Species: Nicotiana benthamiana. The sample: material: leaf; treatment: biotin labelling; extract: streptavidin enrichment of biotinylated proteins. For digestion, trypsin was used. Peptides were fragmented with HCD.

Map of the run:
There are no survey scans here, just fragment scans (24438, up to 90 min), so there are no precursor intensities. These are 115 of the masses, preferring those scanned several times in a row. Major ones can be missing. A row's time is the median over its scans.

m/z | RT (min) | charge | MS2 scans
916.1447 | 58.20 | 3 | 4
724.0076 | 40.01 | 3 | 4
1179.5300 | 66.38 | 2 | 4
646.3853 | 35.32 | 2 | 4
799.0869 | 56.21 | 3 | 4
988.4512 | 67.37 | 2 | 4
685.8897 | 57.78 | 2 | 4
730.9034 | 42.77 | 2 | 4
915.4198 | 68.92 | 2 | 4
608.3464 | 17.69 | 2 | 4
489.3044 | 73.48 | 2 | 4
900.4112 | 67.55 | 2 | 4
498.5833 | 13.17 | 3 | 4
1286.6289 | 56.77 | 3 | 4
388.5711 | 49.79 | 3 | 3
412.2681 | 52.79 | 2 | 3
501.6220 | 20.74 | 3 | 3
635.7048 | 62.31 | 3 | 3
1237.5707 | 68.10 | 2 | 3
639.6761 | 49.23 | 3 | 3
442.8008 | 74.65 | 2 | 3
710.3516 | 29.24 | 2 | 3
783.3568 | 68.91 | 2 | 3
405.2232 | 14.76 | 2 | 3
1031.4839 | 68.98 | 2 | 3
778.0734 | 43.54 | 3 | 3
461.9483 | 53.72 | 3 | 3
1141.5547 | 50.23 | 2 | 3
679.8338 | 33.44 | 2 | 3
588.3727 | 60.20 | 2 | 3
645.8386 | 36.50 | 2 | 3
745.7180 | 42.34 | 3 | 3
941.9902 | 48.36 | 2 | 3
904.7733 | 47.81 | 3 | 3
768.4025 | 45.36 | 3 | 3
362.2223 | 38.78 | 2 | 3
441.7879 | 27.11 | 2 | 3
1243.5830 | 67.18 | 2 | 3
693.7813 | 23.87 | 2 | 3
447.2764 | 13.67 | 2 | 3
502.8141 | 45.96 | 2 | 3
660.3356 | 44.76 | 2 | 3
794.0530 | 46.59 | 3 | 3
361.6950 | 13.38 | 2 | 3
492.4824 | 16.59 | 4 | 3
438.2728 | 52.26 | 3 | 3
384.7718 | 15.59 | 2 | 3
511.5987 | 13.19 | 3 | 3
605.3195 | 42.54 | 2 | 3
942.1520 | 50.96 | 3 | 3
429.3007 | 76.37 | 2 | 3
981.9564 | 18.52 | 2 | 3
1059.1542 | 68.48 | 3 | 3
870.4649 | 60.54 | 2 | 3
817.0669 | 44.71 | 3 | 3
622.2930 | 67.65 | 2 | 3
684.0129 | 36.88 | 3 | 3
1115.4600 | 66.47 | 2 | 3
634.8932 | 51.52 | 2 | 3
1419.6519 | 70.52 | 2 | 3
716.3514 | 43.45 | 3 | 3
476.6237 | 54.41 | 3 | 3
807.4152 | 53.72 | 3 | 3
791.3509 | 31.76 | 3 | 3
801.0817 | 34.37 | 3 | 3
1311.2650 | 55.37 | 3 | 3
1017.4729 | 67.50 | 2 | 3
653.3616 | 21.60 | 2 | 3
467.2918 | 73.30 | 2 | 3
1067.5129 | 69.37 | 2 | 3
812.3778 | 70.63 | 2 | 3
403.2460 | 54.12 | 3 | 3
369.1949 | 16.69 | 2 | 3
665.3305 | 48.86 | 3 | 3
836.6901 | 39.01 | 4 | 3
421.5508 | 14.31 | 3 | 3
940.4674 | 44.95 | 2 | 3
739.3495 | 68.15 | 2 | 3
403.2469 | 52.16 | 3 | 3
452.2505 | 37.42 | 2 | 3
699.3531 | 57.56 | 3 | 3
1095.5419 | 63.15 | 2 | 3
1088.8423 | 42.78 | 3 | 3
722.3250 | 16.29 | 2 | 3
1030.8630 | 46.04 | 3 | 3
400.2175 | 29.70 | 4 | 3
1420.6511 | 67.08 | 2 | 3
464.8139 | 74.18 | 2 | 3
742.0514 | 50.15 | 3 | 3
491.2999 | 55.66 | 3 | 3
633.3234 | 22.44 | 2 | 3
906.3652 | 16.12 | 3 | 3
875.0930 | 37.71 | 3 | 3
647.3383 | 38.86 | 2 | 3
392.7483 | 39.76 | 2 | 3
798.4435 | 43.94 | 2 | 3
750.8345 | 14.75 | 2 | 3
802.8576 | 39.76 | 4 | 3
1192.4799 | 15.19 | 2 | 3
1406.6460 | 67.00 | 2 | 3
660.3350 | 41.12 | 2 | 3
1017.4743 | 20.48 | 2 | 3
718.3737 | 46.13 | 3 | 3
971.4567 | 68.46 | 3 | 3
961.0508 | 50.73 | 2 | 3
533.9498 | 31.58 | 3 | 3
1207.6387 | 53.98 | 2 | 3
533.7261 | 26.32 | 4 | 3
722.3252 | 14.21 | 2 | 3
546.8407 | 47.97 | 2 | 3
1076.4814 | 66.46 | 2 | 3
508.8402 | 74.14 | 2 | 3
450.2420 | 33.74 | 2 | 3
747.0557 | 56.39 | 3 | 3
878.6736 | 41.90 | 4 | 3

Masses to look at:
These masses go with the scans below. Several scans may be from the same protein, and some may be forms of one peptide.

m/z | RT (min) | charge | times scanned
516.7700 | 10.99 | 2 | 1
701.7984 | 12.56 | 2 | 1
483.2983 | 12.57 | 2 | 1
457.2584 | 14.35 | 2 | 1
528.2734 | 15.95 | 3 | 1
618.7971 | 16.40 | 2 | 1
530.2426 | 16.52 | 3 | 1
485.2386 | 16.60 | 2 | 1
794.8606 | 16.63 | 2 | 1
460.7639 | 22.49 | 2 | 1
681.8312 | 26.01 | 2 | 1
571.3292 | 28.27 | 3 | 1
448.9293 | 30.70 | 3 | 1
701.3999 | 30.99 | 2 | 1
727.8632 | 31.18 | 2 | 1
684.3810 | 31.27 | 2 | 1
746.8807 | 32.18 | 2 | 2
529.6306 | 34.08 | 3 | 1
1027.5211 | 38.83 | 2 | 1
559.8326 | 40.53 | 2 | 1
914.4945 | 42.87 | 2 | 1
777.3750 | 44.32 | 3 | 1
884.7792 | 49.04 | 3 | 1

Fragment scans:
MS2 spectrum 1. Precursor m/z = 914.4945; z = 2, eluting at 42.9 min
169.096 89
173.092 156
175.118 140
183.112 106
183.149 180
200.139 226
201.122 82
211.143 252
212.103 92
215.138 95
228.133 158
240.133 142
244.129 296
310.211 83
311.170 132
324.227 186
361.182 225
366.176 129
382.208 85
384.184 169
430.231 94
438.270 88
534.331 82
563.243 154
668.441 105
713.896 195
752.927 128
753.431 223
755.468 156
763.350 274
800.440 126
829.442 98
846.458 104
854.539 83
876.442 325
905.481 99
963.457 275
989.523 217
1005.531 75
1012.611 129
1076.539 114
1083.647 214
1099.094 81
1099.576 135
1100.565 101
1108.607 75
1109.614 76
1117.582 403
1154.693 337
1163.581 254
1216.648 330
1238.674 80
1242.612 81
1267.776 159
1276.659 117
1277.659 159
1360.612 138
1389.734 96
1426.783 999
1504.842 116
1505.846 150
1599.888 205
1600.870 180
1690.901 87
Annotation: 175.118 y1 +R; 361.182 y3 +GE; 563.243 y5 +SD; 763.350 y7 +SL; 876.442 y8 +L; 989.523 y9 +I; 1117.582 y10 +Q; 1216.648 y11 +V; 1426.783 y13 +PL; 713.896 y13(2+); 173.092 b2 +TA; 244.129 b3 +A; 1099.576 y10-H2O; 1100.565 y10-NH3; 384.184 b5-H2O; 905.481 parent-H2O(2+); 310.211 internal PLV; 438.270 internal PLVQ
Shortlist: {"TAAGTPLVQILSLSDGER": "99%"}
From: DNA gyrase subunit A, chloroplastic/mitochondrial (GYRA, Q5YLB5, Nicotiana benthamiana)

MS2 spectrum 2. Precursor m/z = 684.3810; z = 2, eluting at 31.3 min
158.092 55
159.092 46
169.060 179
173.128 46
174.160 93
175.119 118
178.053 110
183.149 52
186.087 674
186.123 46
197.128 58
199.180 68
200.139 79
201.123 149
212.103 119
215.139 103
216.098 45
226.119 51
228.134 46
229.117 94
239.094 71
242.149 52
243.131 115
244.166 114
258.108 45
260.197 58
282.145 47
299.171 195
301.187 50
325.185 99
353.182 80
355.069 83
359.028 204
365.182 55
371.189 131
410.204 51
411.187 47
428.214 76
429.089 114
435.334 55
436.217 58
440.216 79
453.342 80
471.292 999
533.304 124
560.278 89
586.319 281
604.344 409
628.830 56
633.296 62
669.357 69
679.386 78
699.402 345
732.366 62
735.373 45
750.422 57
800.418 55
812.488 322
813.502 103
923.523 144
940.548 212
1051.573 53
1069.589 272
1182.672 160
Annotation: 260.197 y2 +LK; 471.292 y4 +PN; 586.319 y5 +D; 699.402 y6 +I; 812.488 y7 +I; 940.548 y8 +Q; 1069.589 y9 +E; 1182.672 y10 +L; 186.087 b2 +GQ; 299.171 b3 +L; 428.214 b4 +E; 669.357 b6 +QI; 923.523 y8-NH3; 1051.573 y9-H2O; 169.060 b2-NH3; 282.145 b3-NH3; 410.204 b4-H2O; 411.187 b4-NH3; 158.092 a2; 200.139 internal NL-CO; 201.123 internal ID-CO; 212.103 internal PN; 215.139 internal LE-CO; 228.134 internal NL; 229.117 internal ID; 242.149 internal QL; 243.131 internal LE; 258.108 internal EQ; 325.185 internal PNL; 440.216 internal IDPN
Shortlist: {"GQLEQIIDPNLK": "99%"}
From: Receptor-like protein kinase HERK 1 (LOC104230797, A0A1U7WTR6, Nicotiana sylvestris)

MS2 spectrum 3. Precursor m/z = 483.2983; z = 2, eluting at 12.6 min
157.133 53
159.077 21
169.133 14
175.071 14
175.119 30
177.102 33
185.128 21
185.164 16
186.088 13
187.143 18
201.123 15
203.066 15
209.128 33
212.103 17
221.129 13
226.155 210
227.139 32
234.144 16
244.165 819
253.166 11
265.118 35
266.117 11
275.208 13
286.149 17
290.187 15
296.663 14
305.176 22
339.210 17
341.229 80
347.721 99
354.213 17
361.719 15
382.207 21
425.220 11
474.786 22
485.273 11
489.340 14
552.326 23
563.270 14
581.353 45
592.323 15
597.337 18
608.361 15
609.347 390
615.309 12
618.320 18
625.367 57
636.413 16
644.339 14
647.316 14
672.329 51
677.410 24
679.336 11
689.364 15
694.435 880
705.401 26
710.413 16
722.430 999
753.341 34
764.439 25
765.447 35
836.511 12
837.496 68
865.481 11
Annotation: 244.165 y2 +PK; 625.367 y6; 185.128 b2 +AL; 341.229 b3 +R; 552.326 b5 +PN; 609.347 b6 +G; 305.176 b6(2+); 722.430 b7 +L; 361.719 b7(2+); 226.155 y2-H2O; 227.139 y2-NH3; 764.439 y7-NH3; 592.323 b6-NH3; 296.663 b6-NH3(2+); 705.401 b7-NH3; 157.133 a2; 581.353 a6; 694.435 a7; 474.786 parent-NH3(2+); 212.103 internal PN; 382.207 internal PNGL
Shortlist: {"ALRPNGLPK": "95%"}
From: Phototropin-2-like isoform X1 (LOC107764484, A0AC58TBF2, Nicotiana tabacum)

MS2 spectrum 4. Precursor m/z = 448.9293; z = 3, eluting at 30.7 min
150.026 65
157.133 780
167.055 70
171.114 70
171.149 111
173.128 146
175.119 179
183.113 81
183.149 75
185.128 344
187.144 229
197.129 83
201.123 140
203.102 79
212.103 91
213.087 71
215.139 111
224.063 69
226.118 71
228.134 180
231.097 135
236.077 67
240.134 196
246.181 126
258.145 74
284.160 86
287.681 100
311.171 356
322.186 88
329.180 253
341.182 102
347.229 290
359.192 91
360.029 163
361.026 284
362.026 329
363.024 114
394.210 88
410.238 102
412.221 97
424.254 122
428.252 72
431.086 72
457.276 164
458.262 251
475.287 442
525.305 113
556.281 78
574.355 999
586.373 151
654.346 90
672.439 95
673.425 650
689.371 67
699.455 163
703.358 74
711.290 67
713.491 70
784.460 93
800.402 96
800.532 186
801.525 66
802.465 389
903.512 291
Annotation: 246.181 y2 +VK; 347.229 y3 +T; 475.287 y4 +Q; 574.355 y5 +V; 287.681 y5(2+); 673.425 y6 +V; 802.465 y7 +E; 903.512 y8 +T; 185.128 b2 +AL; 329.180 b4 +GS; 457.276 y4-H2O; 458.262 y4-NH3; 784.460 y7-H2O; 311.171 b4-H2O; 424.254 b5-H2O; 525.305 b6-H2O; 654.346 b7-H2O; 157.133 a2; 171.114 internal LG; 173.128 internal SI-CO; 183.113 internal SI-H2O; 187.144 internal IT-CO; 197.129 internal IT-H2O; 201.123 internal SI; 203.102 internal TE-CO; 213.087 internal TE-H2O; 215.139 internal IT; 228.134 internal VQ; 231.097 internal TE; 240.134 internal LGS-H2O; 258.145 internal LGS; 359.192 internal GSIT; 428.252 internal VVQT
Shortlist: {"ALGSITEVVQTVK": "99%"}
From: Phototropin-2-like isoform X1 (LOC107764484, A0AC58TBF2, Nicotiana tabacum)

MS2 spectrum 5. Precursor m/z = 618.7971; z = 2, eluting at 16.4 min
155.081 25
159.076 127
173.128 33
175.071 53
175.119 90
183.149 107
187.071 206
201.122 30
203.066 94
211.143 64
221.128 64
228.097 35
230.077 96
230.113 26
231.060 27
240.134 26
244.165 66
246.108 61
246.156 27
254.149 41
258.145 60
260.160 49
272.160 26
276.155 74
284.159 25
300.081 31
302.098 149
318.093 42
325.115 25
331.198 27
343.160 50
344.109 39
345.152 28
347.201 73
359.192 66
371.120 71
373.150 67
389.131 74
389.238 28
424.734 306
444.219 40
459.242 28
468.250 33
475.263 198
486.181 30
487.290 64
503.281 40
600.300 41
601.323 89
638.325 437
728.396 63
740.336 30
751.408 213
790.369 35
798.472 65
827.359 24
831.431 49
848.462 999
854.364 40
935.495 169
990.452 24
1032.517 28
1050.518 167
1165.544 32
Annotation: 175.119 y1 +R; 246.156 y2 +A; 347.201 y3 +T; 475.263 y4 +Q; 638.325 y5 +Y; 751.408 y6 +L; 848.462 y7 +P; 424.734 y7(2+); 935.495 y8 +S; 468.250 y8(2+); 1050.518 y9 +D; 1165.544 y10 +D; 187.071 b2 +AD; 302.098 b3 +D; 389.131 b4 +S; 486.181 b5 +P; 831.431 y7-NH3; 459.242 y8-H2O(2+); 1032.517 y9-H2O; 371.120 b4-H2O; 159.076 a2; 175.071 internal DS-CO; 183.149 internal PL-CO; 203.066 internal DS; 211.143 internal PL; 230.113 internal QT; 231.060 internal DD; 300.081 internal DDS-H2O; 318.093 internal DDS
Shortlist: {"ADDSPLYQTAR": "99%"}
From: Receptor-like protein kinase HERK 1 (LOC104230797, A0A1U7WTR6, Nicotiana sylvestris)

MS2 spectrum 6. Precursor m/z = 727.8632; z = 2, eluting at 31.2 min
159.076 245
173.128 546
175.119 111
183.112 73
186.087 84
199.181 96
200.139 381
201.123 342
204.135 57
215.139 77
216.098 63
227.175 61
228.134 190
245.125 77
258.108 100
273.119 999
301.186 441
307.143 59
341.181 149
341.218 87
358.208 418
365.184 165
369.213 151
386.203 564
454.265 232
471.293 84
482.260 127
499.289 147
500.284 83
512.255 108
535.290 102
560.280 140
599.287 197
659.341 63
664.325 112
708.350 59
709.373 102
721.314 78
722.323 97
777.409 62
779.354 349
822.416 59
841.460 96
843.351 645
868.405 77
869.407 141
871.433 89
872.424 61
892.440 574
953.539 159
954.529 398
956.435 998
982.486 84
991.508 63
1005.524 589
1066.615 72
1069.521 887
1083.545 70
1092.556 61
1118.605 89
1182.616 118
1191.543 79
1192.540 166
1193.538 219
Annotation: 365.184 y3 +M[Oxidation]AK; 512.255 y4 +F; 599.287 y5 +S; 843.351 y7 +DE; 956.435 y8 +L; 1069.521 y9 +L; 1182.616 y10 +I; 159.076 b2 +SA; 273.119 b3 +N; 386.203 b4 +I; 499.289 b5 +L; 200.139 y2-H2O; 201.123 y2-NH3; 301.186 y3-CH4SO; 535.290 y5-CH4SO; 664.325 y6-CH4SO; 779.354 y7-CH4SO; 892.440 y8-CH4SO; 1005.524 y9-CH4SO; 1118.605 y10-CH4SO; 482.260 b5-NH3; 245.125 a3; 358.208 a4; 471.293 a5; 186.087 internal AN; 199.181 internal IL-CO; 227.175 internal IL; 228.134 internal NI; 341.218 internal NIL
Shortlist: {"SANILLDESFM[Oxidation]AK": "99%"}
From: Receptor-like protein kinase HERK 1 (LOC104230797, A0A1U7WTR6, Nicotiana sylvestris)

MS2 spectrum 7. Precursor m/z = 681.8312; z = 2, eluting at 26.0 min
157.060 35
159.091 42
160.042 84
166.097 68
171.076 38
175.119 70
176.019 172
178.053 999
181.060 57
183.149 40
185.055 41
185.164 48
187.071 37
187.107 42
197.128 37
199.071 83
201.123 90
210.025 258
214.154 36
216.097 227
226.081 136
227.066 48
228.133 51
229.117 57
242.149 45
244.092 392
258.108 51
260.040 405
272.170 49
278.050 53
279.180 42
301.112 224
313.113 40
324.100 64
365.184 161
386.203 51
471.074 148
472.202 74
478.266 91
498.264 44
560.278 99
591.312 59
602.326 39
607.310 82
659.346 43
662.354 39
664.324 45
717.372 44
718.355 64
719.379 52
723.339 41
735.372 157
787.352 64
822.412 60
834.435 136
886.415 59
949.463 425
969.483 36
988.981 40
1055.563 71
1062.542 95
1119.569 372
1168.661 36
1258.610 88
Annotation: 365.184 y3 +SMK; 478.266 y4 +I; 607.310 y5 +E; 735.372 y6 +Q; 834.435 y7 +V; 949.463 y8 +D; 1062.542 y9 +I; 1119.569 y10 +G; 244.092 b2 +NE; 301.112 b3 +G; 226.081 b2-H2O; 227.066 b2-NH3; 216.097 a2; 472.202 internal DVQE
Shortlist: {"NEGIDVQEISMK": "99%"}
From: Phototropin-2-like isoform X1 (LOC107764484, A0AC58TBF2, Nicotiana tabacum)

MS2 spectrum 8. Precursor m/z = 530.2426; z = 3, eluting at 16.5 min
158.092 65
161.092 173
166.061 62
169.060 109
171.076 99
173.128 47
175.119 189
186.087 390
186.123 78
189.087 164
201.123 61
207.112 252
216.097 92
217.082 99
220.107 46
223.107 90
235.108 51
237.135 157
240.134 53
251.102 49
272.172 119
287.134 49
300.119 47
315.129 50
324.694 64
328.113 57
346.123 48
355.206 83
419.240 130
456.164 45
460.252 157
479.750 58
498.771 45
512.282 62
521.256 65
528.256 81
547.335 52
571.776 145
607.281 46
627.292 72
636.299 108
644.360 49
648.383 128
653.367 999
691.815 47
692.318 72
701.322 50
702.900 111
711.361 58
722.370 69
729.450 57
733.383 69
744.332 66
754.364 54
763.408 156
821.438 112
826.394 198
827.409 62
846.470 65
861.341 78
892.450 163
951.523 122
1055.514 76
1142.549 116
Annotation: 175.119 y1 +R; 272.172 y2 +P; 419.240 y3 +F; 547.335 y4 +K; 648.383 y5 +T; 324.694 y5(2+); 763.408 y6 +D; 892.450 y7 +E; 1055.514 y8 +Y; 528.256 y8(2+); 1142.549 y9 +S; 571.776 y9(2+); 636.299 y10(2+) +E; 744.332 y12(2+) +SE; 189.087 b2 +TS; 158.092 y1-NH3; 627.292 y10-H2O(2+); 691.815 y11-H2O(2+); 171.076 b2-H2O; 300.119 b3-H2O; 161.092 a2; 328.113 internal SEE-H2O; 346.123 internal SEE; 692.318 y11-H2O(2+) M+1
Shortlist: {"TSEESYEDTKFPR": "99%"}
From: Phototropin-2-like isoform X1 (LOC107764484, A0AC58TBF2, Nicotiana tabacum)

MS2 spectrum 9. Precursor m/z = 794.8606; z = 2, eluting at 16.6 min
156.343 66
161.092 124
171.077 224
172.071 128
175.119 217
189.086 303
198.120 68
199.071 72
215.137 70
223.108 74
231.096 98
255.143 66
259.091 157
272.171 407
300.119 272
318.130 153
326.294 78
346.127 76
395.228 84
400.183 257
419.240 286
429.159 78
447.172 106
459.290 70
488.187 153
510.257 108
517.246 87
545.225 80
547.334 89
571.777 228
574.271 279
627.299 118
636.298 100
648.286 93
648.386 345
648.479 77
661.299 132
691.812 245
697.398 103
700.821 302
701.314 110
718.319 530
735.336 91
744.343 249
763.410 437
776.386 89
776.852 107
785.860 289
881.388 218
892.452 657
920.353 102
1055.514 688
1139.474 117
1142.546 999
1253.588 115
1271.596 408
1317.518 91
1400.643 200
The same neutral mass as scan 8, at another charge and at about the same time. Shared peaks include scan 8's y5, y6, y7, y8, y9, y9(2+), y10(2+) and y12(2+).
Annotation: 175.119 y1 +R; 272.171 y2 +P; 419.240 y3 +F; 547.334 y4 +K; 648.386 y5 +T; 763.410 y6 +D; 892.452 y7 +E; 1055.514 y8 +Y; 1142.546 y9 +S; 571.777 y9(2+); 1271.596 y10 +E; 636.298 y10(2+); 1400.643 y11 +E; 700.821 y11(2+); 744.343 y12(2+) +S; 189.086 b2 +TS; 318.130 b3 +E; 447.172 b4 +E; 255.143 y2-NH3; 1253.588 y10-H2O; 627.299 y10-H2O(2+); 691.812 y11-H2O(2+); 735.336 y12-H2O(2+); 171.077 b2-H2O; 300.119 b3-H2O; 429.159 b4-H2O; 161.092 a2; 785.860 parent-H2O(2+); 231.096 internal EE-CO; 259.091 internal EE; 346.127 internal SEE
Shortlist: {"TSEESYEDTKFPR": "99%"}
From: Phototropin-2-like isoform X1 (LOC107764484, A0AC58TBF2, Nicotiana tabacum)

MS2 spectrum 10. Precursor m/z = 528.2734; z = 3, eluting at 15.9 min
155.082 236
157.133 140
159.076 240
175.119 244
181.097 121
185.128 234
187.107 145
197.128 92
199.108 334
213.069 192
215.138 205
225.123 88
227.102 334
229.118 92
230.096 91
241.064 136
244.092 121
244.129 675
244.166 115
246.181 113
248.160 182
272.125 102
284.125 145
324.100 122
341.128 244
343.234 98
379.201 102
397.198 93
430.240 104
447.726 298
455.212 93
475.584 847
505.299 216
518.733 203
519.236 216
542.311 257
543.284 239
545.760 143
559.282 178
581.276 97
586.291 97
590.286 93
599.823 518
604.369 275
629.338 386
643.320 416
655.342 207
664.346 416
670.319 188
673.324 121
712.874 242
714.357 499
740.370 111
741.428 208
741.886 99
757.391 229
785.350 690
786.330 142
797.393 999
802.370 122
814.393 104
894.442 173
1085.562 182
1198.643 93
Annotation: 246.181 y2 +VK; 505.299 y5 +STA; 604.369 y6 +V; 741.428 y7 +H; 1085.562 y10 +DQT; 543.284 y10(2+); 1198.643 y11 +L; 599.823 y11(2+); 664.346 y12(2+) +E; 712.874 y13(2+) +P; 475.584 y13(3+); 159.076 b2 +TG; 655.342 y12-H2O(2+); 284.125 internal GPE; 455.212 internal PELD
Shortlist: {"TGPELDQTHVSTAVK": "99%"}
From: Receptor-like protein kinase HERK 1 (LOC104230797, A0A1U7WTR6, Nicotiana sylvestris)

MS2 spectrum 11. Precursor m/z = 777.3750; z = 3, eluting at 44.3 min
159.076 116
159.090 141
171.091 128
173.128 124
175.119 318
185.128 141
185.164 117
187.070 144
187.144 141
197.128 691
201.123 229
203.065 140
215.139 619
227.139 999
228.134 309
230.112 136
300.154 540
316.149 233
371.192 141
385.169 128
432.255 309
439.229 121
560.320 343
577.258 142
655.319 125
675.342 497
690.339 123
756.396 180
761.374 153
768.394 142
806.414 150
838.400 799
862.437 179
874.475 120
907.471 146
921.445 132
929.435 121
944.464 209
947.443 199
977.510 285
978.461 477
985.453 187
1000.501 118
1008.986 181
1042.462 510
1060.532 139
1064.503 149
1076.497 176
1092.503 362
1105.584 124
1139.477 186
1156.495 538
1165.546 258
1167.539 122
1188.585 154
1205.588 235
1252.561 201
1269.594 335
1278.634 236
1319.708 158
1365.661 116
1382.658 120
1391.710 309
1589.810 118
Annotation: 175.119 y1 +R; 432.255 y4 +GTV; 560.320 y5 +Q; 675.342 y6 +D; 838.400 y7 +Y; 985.453 y8 +M[Oxidation]; 1042.462 y9 +G; 1156.495 y10 +N; 1269.594 y11 +L; 1382.658 y12 +L; 187.070 b2 +AD; 300.154 b3 +L; 371.192 b4 +A; 947.443 b10; 1060.532 b11 +L; 921.445 y8-CH4SO; 978.461 y9-CH4SO; 1092.503 y10-CH4SO; 1139.477 y10-NH3; 1205.588 y11-CH4SO; 1252.561 y11-NH3; 1365.661 y12-NH3; 929.435 b10-H2O; 159.076 a2; 316.149 internal DSL
Shortlist: {"ADLAGGFDSLLLNGM[Oxidation]YDQGTVR isolated at M+1": "99%"}
From: Clathrin assembly protein At2g25430 (LOC104248800, A0A1U7YXG6, Nicotiana sylvestris)

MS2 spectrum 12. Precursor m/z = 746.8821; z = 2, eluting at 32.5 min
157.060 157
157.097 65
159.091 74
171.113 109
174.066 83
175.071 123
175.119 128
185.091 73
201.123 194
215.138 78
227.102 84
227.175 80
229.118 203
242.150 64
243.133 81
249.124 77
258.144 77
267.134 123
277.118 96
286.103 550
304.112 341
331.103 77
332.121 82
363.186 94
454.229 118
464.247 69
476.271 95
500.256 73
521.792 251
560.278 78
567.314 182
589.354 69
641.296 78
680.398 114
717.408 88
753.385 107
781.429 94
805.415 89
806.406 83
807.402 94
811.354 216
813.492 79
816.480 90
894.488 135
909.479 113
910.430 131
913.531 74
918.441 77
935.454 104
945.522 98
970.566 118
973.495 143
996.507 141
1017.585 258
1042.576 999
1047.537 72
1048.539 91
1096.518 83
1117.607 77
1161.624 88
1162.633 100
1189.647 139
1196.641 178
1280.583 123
Annotation: 363.186 y3 +TDK; 476.271 y4 +I; 589.354 y5 +I; 717.408 y6 +Q; 816.480 y7 +V; 945.522 y8 +E; 1042.576 y9 +P; 521.792 y9(2+); 1189.647 y10 +F; 175.071 b2 +SS; 304.112 b3 +E; 157.060 b2-H2O; 286.103 b3-H2O; 454.229 internal PEVQ; 567.314 internal PEVQI; 680.398 internal PEVQII
Shortlist: {"SSEFPEVQIITDK": "99%"}
From: Clathrin assembly protein At2g25430 (LOC104248800, A0A1U7YXG6, Nicotiana sylvestris)

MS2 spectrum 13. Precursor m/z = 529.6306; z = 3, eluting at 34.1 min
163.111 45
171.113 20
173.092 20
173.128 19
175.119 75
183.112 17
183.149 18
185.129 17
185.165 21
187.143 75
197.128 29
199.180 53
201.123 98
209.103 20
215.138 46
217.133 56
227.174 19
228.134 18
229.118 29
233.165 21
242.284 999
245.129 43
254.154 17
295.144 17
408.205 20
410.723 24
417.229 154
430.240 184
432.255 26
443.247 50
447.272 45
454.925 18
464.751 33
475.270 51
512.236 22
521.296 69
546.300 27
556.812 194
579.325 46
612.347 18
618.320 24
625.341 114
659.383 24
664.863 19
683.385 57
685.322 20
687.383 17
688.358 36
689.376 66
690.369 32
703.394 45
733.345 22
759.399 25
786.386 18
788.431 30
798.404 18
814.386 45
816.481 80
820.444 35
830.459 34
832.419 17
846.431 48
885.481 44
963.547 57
Annotation: 175.119 y1 +R; 430.240 y4 +PAS; 408.205 y7(2+) +NRD; 464.751 y8(2+) +L; 521.296 y9(2+) +L; 556.812 y10(2+) +A; 625.341 y11(2+) +H; 417.229 y11(3+); 454.925 y12(3+) +I; 475.270 b4; 546.300 b5 +A; 659.383 b6 +L; 579.325 b10(2+); 197.128 a2; 447.272 a4
Shortlist: {"[Gln->pyro-Glu]-QLIHALLNRDPASR": "99%"}
From: a variant or close relative of Phototropin-2-like isoform X1 (LOC107764484, A0AC58TBF2, Nicotiana tabacum)

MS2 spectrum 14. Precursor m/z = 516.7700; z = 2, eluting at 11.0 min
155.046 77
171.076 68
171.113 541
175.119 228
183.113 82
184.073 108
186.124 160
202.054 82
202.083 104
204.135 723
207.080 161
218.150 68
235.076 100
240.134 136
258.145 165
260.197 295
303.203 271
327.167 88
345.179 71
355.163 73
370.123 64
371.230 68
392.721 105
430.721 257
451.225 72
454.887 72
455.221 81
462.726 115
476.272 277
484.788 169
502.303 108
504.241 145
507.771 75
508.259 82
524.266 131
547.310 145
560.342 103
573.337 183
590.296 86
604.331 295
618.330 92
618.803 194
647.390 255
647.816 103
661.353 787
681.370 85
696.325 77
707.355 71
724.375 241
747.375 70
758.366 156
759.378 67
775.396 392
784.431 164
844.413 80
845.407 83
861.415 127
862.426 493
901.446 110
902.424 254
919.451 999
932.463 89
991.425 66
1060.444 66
Annotation: 260.197 y2 +IK; 476.272 y4 +SE; 547.310 y5 +A; 604.331 y6 +G; 661.353 y7 +G; 775.396 y8 +N; 862.426 y9 +S; 919.451 y10 +G; 171.113 b2 +LG; 258.145 b3 +S; 371.230 y3-H2O; 758.366 y8-NH3; 844.413 y9-H2O; 845.407 y9-NH3; 901.446 y10-H2O; 902.424 y10-NH3; 451.225 y10-H2O(2+); 240.134 b3-H2O; 355.163 b4-NH3; 508.259 parent-NH3(2+); 184.073 internal SN-H2O; 202.083 internal SN
Shortlist: {"LGSNGGASEIK": "99%"}
From: Phototropin-2-like isoform X1 (LOC107764484, A0AC58TBF2, Nicotiana tabacum)

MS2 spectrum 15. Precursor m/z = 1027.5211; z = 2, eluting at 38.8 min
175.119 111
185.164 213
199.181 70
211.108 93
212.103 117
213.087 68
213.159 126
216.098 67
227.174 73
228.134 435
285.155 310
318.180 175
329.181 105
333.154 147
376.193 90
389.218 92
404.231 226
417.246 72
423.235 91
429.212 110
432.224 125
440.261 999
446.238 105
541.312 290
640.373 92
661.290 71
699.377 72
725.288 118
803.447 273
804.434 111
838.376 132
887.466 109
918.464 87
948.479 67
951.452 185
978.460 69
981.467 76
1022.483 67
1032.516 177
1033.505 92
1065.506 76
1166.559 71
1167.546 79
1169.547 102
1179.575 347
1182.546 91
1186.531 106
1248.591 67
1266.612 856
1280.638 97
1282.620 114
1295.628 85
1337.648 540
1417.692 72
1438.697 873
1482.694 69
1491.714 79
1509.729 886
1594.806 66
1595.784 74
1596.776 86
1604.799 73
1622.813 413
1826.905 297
Annotation: 175.119 y1 +R; 440.261 y4 +PPA; 541.312 y5 +T; 640.373 y6 +V; 803.447 y7 +Y; 918.464 y8 +D; 1032.516 y9 +N; 1179.575 y10 +F; 1266.612 y11 +S; 1337.648 y12 +A; 1438.697 y13 +T; 1509.729 y14 +A; 1622.813 y15 +L; 1826.905 y17 +GF; 228.134 b2 +VQ; 285.155 b3 +G; 432.224 b4 +F; 423.235 y4-NH3; 1248.591 y11-H2O; 1491.714 y14-H2O; 1604.799 y15-H2O; 211.108 b2-NH3; 699.377 b7-H2O; 1596.776 b15-H2O; 404.231 a4; 318.180 internal GFL; 333.154 internal QGF; 389.218 internal GFLA; 446.238 internal QGFL
Shortlist: {"VQGFLATASFNDYVTPPAR": "99%"}
From: Receptor-like protein kinase HERK 1 (LOC104230797, A0A1U7WTR6, Nicotiana sylvestris)

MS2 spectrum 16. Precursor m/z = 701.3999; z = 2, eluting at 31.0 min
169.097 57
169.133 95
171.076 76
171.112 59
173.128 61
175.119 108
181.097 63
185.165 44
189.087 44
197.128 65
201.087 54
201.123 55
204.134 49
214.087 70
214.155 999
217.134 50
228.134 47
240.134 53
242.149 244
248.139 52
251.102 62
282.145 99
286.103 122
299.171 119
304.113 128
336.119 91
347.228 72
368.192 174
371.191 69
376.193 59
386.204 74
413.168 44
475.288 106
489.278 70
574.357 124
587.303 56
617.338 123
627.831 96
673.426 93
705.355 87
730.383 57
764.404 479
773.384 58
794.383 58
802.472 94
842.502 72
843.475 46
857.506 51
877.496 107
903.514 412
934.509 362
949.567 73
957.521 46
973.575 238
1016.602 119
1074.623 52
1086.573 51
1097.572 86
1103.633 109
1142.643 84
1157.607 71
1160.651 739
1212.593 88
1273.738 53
Against scan 4, the neutral mass is about 57.02 Da heavier. Shared peaks include scan 4's y3, y4, y5, y6, y7 and y8. Moved by the same mass: scan 4's b2 to 242.149, b4 to 386.204.
Annotation: 347.228 y3 +TVK; 475.288 y4 +Q; 574.357 y5 +V; 673.426 y6 +V; 802.472 y7 +E; 903.514 y8 +T; 1016.602 y9 +I; 1103.633 y10 +S; 1160.651 y11 +G; 1273.738 y12 +L; 242.149 b2 +[Carbamidomethyl]-AL; 299.171 b3 +G; 386.204 b4 +S; 1142.643 y11-H2O; 368.192 b4-H2O; 214.155 a2; 171.112 internal LG; 173.128 internal SI-CO; 201.123 internal SI; 228.134 internal VQ
Shortlist: {"[Carbamidomethyl]-ALGSITEVVQTVK": "75%"}
From: Phototropin-2-like isoform X1 (LOC107764484, A0AC58TBF2, Nicotiana tabacum), if the peptide is right

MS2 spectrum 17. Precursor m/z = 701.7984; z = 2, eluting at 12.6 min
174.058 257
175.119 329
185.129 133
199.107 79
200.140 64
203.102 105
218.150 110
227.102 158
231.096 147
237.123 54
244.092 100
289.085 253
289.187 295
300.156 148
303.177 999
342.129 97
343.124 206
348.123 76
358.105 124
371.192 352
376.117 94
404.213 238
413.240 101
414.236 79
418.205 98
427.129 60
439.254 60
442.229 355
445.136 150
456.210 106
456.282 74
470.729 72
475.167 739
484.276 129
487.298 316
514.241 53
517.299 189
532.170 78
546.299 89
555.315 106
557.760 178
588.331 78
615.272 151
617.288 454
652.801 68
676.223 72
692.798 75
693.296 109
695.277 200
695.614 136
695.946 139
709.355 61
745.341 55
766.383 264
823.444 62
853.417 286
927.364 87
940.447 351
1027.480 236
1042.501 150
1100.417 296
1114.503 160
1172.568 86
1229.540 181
Annotation: 175.119 y1 +R; 303.177 y2 +Q; 418.205 y3 +D; 546.299 y4 +K; 709.355 y5 +Y; 766.383 y6 +G; 853.417 y7 +S; 940.447 y8 +S; 470.729 y8(2+); 1027.480 y9 +S; 514.241 y9(2+); 1114.503 y10 +S; 557.760 y10(2+); 1229.540 y11 +D; 615.272 y11(2+); 174.058 b1 +[Acetyl]-M; 289.085 b2 +D; 376.117 b3 +S; 1100.417 b10; 358.105 b3-H2O; 445.136 b4-H2O; 532.170 b5-H2O; 676.223 b7-H2O; 348.123 a3; 692.798 parent-H2O(2+); 244.092 internal DQ; 693.296 parent-H2O(2+) M+1
Shortlist: {"[Acetyl]-MDSSSSGYKDQR": "99%"}
From: Phototropin-2-like isoform X1 (LOC107764484, A0AC58TBF2, Nicotiana tabacum)

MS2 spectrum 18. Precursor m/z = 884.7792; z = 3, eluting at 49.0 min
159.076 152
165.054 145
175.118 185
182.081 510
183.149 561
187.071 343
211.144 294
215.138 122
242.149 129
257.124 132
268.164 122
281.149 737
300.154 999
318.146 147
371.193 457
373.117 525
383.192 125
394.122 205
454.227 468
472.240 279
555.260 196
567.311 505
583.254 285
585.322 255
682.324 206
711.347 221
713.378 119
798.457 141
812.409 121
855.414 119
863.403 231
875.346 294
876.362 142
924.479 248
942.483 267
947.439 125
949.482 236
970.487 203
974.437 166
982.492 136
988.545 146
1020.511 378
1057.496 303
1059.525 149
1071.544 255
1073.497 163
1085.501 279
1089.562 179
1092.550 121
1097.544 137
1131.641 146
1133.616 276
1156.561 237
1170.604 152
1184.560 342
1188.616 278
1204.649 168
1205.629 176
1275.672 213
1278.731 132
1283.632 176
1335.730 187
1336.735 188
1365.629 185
Annotation: 182.081 y1 +Y; 281.149 y2 +V; 863.403 y7; 1092.550 y9 +TK; 1365.629 y12 +SDA; 970.487 y17(2+); 187.071 b2 +DA; 300.154 b3 +L; 371.193 b4 +A; 472.240 b5 +T; 585.322 b6 +L; 713.378 b7 +Q; 942.483 b9 +QT; 1089.562 b10 +F; 1188.616 b11 +V; 454.227 b5-H2O; 567.311 b6-H2O; 924.479 b9-H2O; 1071.544 b10-H2O; 1170.604 b11-H2O; 159.076 a2; 183.149 internal PI-CO; 211.144 internal PI; 215.138 internal TL; 242.149 internal LQ; 257.124 internal QQ; 373.117 internal PDC[Carbamidomethyl]; 583.254 internal PDC[Carbamidomethyl]PI; 682.324 internal PDC[Carbamidomethyl]PIV
Shortlist: {"DALATLQQTFVVSDATKPDC[Carbamidomethyl]PIVY": "99%"}
From: Phototropin-2-like isoform X1 (LOC107764484, A0AC58TBF2, Nicotiana tabacum)

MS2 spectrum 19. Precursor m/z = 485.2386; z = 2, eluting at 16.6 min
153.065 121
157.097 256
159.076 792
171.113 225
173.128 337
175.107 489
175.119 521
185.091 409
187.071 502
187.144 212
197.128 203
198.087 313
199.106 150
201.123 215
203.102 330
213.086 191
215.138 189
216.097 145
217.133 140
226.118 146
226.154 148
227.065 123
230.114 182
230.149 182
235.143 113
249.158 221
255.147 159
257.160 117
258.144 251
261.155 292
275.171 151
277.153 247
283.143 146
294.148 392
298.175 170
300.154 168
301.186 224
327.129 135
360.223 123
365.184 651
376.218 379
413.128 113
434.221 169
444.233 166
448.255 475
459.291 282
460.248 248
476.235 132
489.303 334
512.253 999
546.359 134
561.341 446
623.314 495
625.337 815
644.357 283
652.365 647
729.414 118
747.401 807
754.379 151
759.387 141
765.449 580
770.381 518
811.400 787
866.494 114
Annotation: 294.148 y2 +M[Oxidation]K; 365.184 y3 +A; 512.253 y4 +F; 625.337 y5 +L; 754.379 y6 +E; 811.400 y7 +G; 159.076 b2 +GT; 216.097 b3 +G; 230.149 y2-CH4SO; 301.186 y3-CH4SO; 448.255 y4-CH4SO; 561.341 y5-CH4SO; 747.401 y7-CH4SO; 198.087 b3-H2O; 327.129 b4-H2O; 476.235 parent-H2O(2+); 300.154 internal GEL
Shortlist: {"GTGELFAM[Oxidation]K": "99%"}
From: Phototropin-2-like isoform X1 (LOC107764484, A0AC58TBF2, Nicotiana tabacum)
Probably mixed in: TTLYLTQK (2+, m/z 484.28): 203.102 b2; 275.171 y2; 376.218 y3; 489.303 y4; 652.365 y5; 765.449 y6; 866.494 y7

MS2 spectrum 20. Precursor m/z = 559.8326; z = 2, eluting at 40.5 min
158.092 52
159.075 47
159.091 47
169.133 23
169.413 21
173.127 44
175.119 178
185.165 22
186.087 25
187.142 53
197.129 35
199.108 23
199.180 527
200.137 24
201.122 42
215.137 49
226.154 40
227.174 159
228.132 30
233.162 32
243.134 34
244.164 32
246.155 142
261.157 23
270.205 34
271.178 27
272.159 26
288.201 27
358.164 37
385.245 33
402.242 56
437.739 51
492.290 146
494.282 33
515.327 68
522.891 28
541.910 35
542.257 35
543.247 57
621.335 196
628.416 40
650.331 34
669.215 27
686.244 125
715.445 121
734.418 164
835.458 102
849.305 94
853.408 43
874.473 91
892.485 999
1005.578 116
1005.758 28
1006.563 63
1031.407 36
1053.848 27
Annotation: 175.119 y1 +R; 288.201 y2 +L; 492.290 y4 +GF; 621.335 y5 +E; 734.418 y6 +L; 835.458 y7 +T; 892.485 y8 +G; 1005.578 y9 +L; 227.174 b2 +LL; 385.245 b4 +GT; 158.092 y1-NH3; 271.178 y2-NH3; 874.473 y8-H2O; 437.739 y8-H2O(2+); 494.282 y9-H2O(2+); 199.180 a2; 159.075 internal GT; 187.142 internal TL-CO; 197.129 internal TL-H2O; 215.137 internal TL; 233.162 internal FL-CO; 243.134 internal LE; 261.157 internal FL; 272.159 internal LGT
Shortlist: {"LLGTLEGFLR": "99%"}
From: Clathrin assembly protein At2g25430 (LOC104248800, A0A1U7YXG6, Nicotiana sylvestris)

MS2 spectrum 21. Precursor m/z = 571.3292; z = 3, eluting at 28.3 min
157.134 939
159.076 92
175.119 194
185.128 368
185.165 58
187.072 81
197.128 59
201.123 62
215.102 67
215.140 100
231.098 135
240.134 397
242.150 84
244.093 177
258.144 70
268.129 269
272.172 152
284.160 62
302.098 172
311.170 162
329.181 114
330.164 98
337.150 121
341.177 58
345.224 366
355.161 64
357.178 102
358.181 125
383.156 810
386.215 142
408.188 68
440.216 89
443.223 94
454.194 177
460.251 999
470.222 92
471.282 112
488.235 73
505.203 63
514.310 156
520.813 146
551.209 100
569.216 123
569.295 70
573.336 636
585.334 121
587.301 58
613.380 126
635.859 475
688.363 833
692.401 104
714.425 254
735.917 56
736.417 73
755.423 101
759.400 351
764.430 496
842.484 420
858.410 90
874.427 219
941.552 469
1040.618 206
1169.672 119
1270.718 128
Against scan 4, the neutral mass is about 367.20 Da heavier. Recurring here: that scan's b2 and b4. Moved by the same mass, divided by the ion's charge: that scan's y2 to 613.380 (y5 here), y3 to 714.425 (y6 here), y4 to 842.484 (y7 here), y5 to 941.552 (y8 here), y5(2+) to 471.282 (y8(2+) here).
Annotation: 175.119 y1 +R; 272.172 y2 +P; 386.215 y3 +N; 514.310 y4 +K; 613.380 y5 +V; 714.425 y6 +T; 842.484 y7 +Q; 941.552 y8 +V; 471.282 y8(2+); 1040.618 y9 +V; 520.813 y9(2+); 1169.672 y10 +E; 585.334 y10(2+); 1270.718 y11 +T; 635.859 y11(2+); 692.401 y12(2+) +I; 735.917 y13(2+) +S; 764.430 y14(2+) +G; 185.128 b2 +AL; 242.150 b3 +G; 329.181 b4 +S; 755.423 y14-H2O(2+); 311.170 b4-H2O; 157.134 a2; 197.128 internal IT-H2O; 201.123 internal SI; 215.140 internal IT; 231.098 internal TE; 240.134 internal LGS-H2O; 258.144 internal LGS; 330.164 internal TEV; 736.417 y13(2+) M+1
Shortlist: {"ALGSITEVVQTVKNPR": "99%"}
From: Phototropin-2-like isoform X1 (LOC107764484, A0AC58TBF2, Nicotiana tabacum)

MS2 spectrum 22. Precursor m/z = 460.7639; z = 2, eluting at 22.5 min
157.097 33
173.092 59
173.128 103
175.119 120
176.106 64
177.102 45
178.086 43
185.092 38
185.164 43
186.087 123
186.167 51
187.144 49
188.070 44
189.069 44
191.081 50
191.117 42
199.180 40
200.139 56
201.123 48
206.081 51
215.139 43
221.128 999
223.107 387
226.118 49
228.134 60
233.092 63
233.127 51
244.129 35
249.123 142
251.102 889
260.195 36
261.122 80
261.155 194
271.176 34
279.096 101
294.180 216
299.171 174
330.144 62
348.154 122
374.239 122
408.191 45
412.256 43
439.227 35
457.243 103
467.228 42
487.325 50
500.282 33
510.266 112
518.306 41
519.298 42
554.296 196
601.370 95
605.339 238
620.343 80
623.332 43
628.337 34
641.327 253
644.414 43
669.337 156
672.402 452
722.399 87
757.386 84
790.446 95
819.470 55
Annotation: 261.155 y2 +NK; 374.239 y3 +L; 487.325 y4 +I; 601.370 y5 +N; 672.402 y6 +A; 819.470 y7 +F; 249.123 b2 +TF; 244.129 y2-NH3; 757.386 b7-NH3; 221.128 a2; 299.171 internal ANI; 412.256 internal ANIL
Shortlist: {"TFANILNK": "99%"}
From: Phototropin-2-like isoform X1 (LOC107764484, A0AC58TBF2, Nicotiana tabacum)
Probably mixed in: TRLEQEIATYR (3+, m/z 460.58): 175.119 y1; 439.227 y3; 500.282 b4; 510.266 y4; 628.337 b5

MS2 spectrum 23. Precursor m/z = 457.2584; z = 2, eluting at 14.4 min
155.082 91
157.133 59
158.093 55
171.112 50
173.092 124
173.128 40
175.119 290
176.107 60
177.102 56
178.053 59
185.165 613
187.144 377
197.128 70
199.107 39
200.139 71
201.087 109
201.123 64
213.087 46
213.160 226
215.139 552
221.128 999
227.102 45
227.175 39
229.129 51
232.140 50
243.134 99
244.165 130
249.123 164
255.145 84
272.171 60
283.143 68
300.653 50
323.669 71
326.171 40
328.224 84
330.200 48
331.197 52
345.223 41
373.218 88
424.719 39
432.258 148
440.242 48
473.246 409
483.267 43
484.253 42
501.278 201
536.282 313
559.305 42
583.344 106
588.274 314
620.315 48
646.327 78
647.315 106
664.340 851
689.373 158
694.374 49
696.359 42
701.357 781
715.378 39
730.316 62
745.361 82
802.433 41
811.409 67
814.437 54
Annotation: 175.119 y1 +R; 473.246 y5; 588.274 y6 +D; 701.357 y7 +L; 814.437 y8 +I; 213.160 b2 +VI; 158.093 y1-NH3; 185.165 a2
Shortlist: {"VILDGGPSR": "90%", "VLLDGGPSR": "5%"}
The I/L forms fit the peaks equally well.
From: Uncharacterized protein LOC104238095 (LOC104238095, A0A1U7XIH5, Nicotiana sylvestris)

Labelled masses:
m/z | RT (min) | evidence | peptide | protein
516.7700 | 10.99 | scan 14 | LGSNGGASEIK | Phototropin-2-like isoform X1 (A0AC58TBF2)
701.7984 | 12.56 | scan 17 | [Acetyl]-MDSSSSGYKDQR | Phototropin-2-like isoform X1 (A0AC58TBF2)
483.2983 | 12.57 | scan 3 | ALRPNGLPK | Phototropin-2-like isoform X1 (A0AC58TBF2)
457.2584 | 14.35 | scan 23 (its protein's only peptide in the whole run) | VILDGGPSR | Uncharacterized protein LOC104238095 (A0A1U7XIH5) (rests on one peptide)
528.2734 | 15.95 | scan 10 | TGPELDQTHVSTAVK | Receptor-like protein kinase HERK 1 (A0A1U7WTR6)
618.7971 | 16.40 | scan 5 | ADDSPLYQTAR | Receptor-like protein kinase HERK 1 (A0A1U7WTR6)
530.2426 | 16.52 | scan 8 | TSEESYEDTKFPR | Phototropin-2-like isoform X1 (A0AC58TBF2)
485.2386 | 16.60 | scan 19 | GTGELFAM[Oxidation]K | Phototropin-2-like isoform X1 (A0AC58TBF2)
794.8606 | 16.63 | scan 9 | TSEESYEDTKFPR | Phototropin-2-like isoform X1 (A0AC58TBF2)
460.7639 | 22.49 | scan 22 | TFANILNK | Phototropin-2-like isoform X1 (A0AC58TBF2)
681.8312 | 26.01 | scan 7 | NEGIDVQEISMK | Phototropin-2-like isoform X1 (A0AC58TBF2)
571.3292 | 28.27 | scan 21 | ALGSITEVVQTVKNPR | Phototropin-2-like isoform X1 (A0AC58TBF2)
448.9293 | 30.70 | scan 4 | ALGSITEVVQTVK | Phototropin-2-like isoform X1 (A0AC58TBF2)
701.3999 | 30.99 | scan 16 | [Carbamidomethyl]-ALGSITEVVQTVK (uncertain) | Phototropin-2-like isoform X1 (A0AC58TBF2), if the peptide is right
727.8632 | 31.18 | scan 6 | SANILLDESFM[Oxidation]AK | Receptor-like protein kinase HERK 1 (A0A1U7WTR6)
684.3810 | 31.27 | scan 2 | GQLEQIIDPNLK | Receptor-like protein kinase HERK 1 (A0A1U7WTR6)
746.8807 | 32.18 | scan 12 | SSEFPEVQIITDK | Clathrin assembly protein At2g25430 (A0A1U7YXG6)
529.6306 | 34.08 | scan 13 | [Gln->pyro-Glu]-QLIHALLNRDPASR | a variant or close relative of Phototropin-2-like isoform X1 (A0AC58TBF2)
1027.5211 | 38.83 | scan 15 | VQGFLATASFNDYVTPPAR | Receptor-like protein kinase HERK 1 (A0A1U7WTR6)
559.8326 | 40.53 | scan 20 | LLGTLEGFLR | Clathrin assembly protein At2g25430 (A0A1U7YXG6)
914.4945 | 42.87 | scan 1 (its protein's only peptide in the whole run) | TAAGTPLVQILSLSDGER | GYRA (rests on one peptide)
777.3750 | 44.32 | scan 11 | ADLAGGFDSLLLNGM[Oxidation]YDQGTVR isolated at M+1 | Clathrin assembly protein At2g25430 (A0A1U7YXG6)
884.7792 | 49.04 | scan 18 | DALATLQQTFVVSDATKPDC[Carbamidomethyl]PIVY | Phototropin-2-like isoform X1 (A0AC58TBF2)

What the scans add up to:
- Scans 2, 5, 6, 10 and 15: 5 peptides of Receptor-like protein kinase HERK 1 (LOC104230797, A0A1U7WTR6, Nicotiana sylvestris). These scans cover residues 79-89, 342-360, 624-636, 645-659 and 720-731 of its 838 residues.
- Scans 3, 4, 7, 8, 9, 13, 14, 17, 18, 19, 21 and 22: 11 peptides of Phototropin-2-like isoform X1 (LOC107764484, A0AC58TBF2, Nicotiana tabacum) or of its close relatives. Scan 16 may belong here too.
- Scans 11, 12 and 20: 3 peptides of Clathrin assembly protein At2g25430 (LOC104248800, A0A1U7YXG6, Nicotiana sylvestris). These scans cover residues 304-326 and 467-488 of its 614 residues.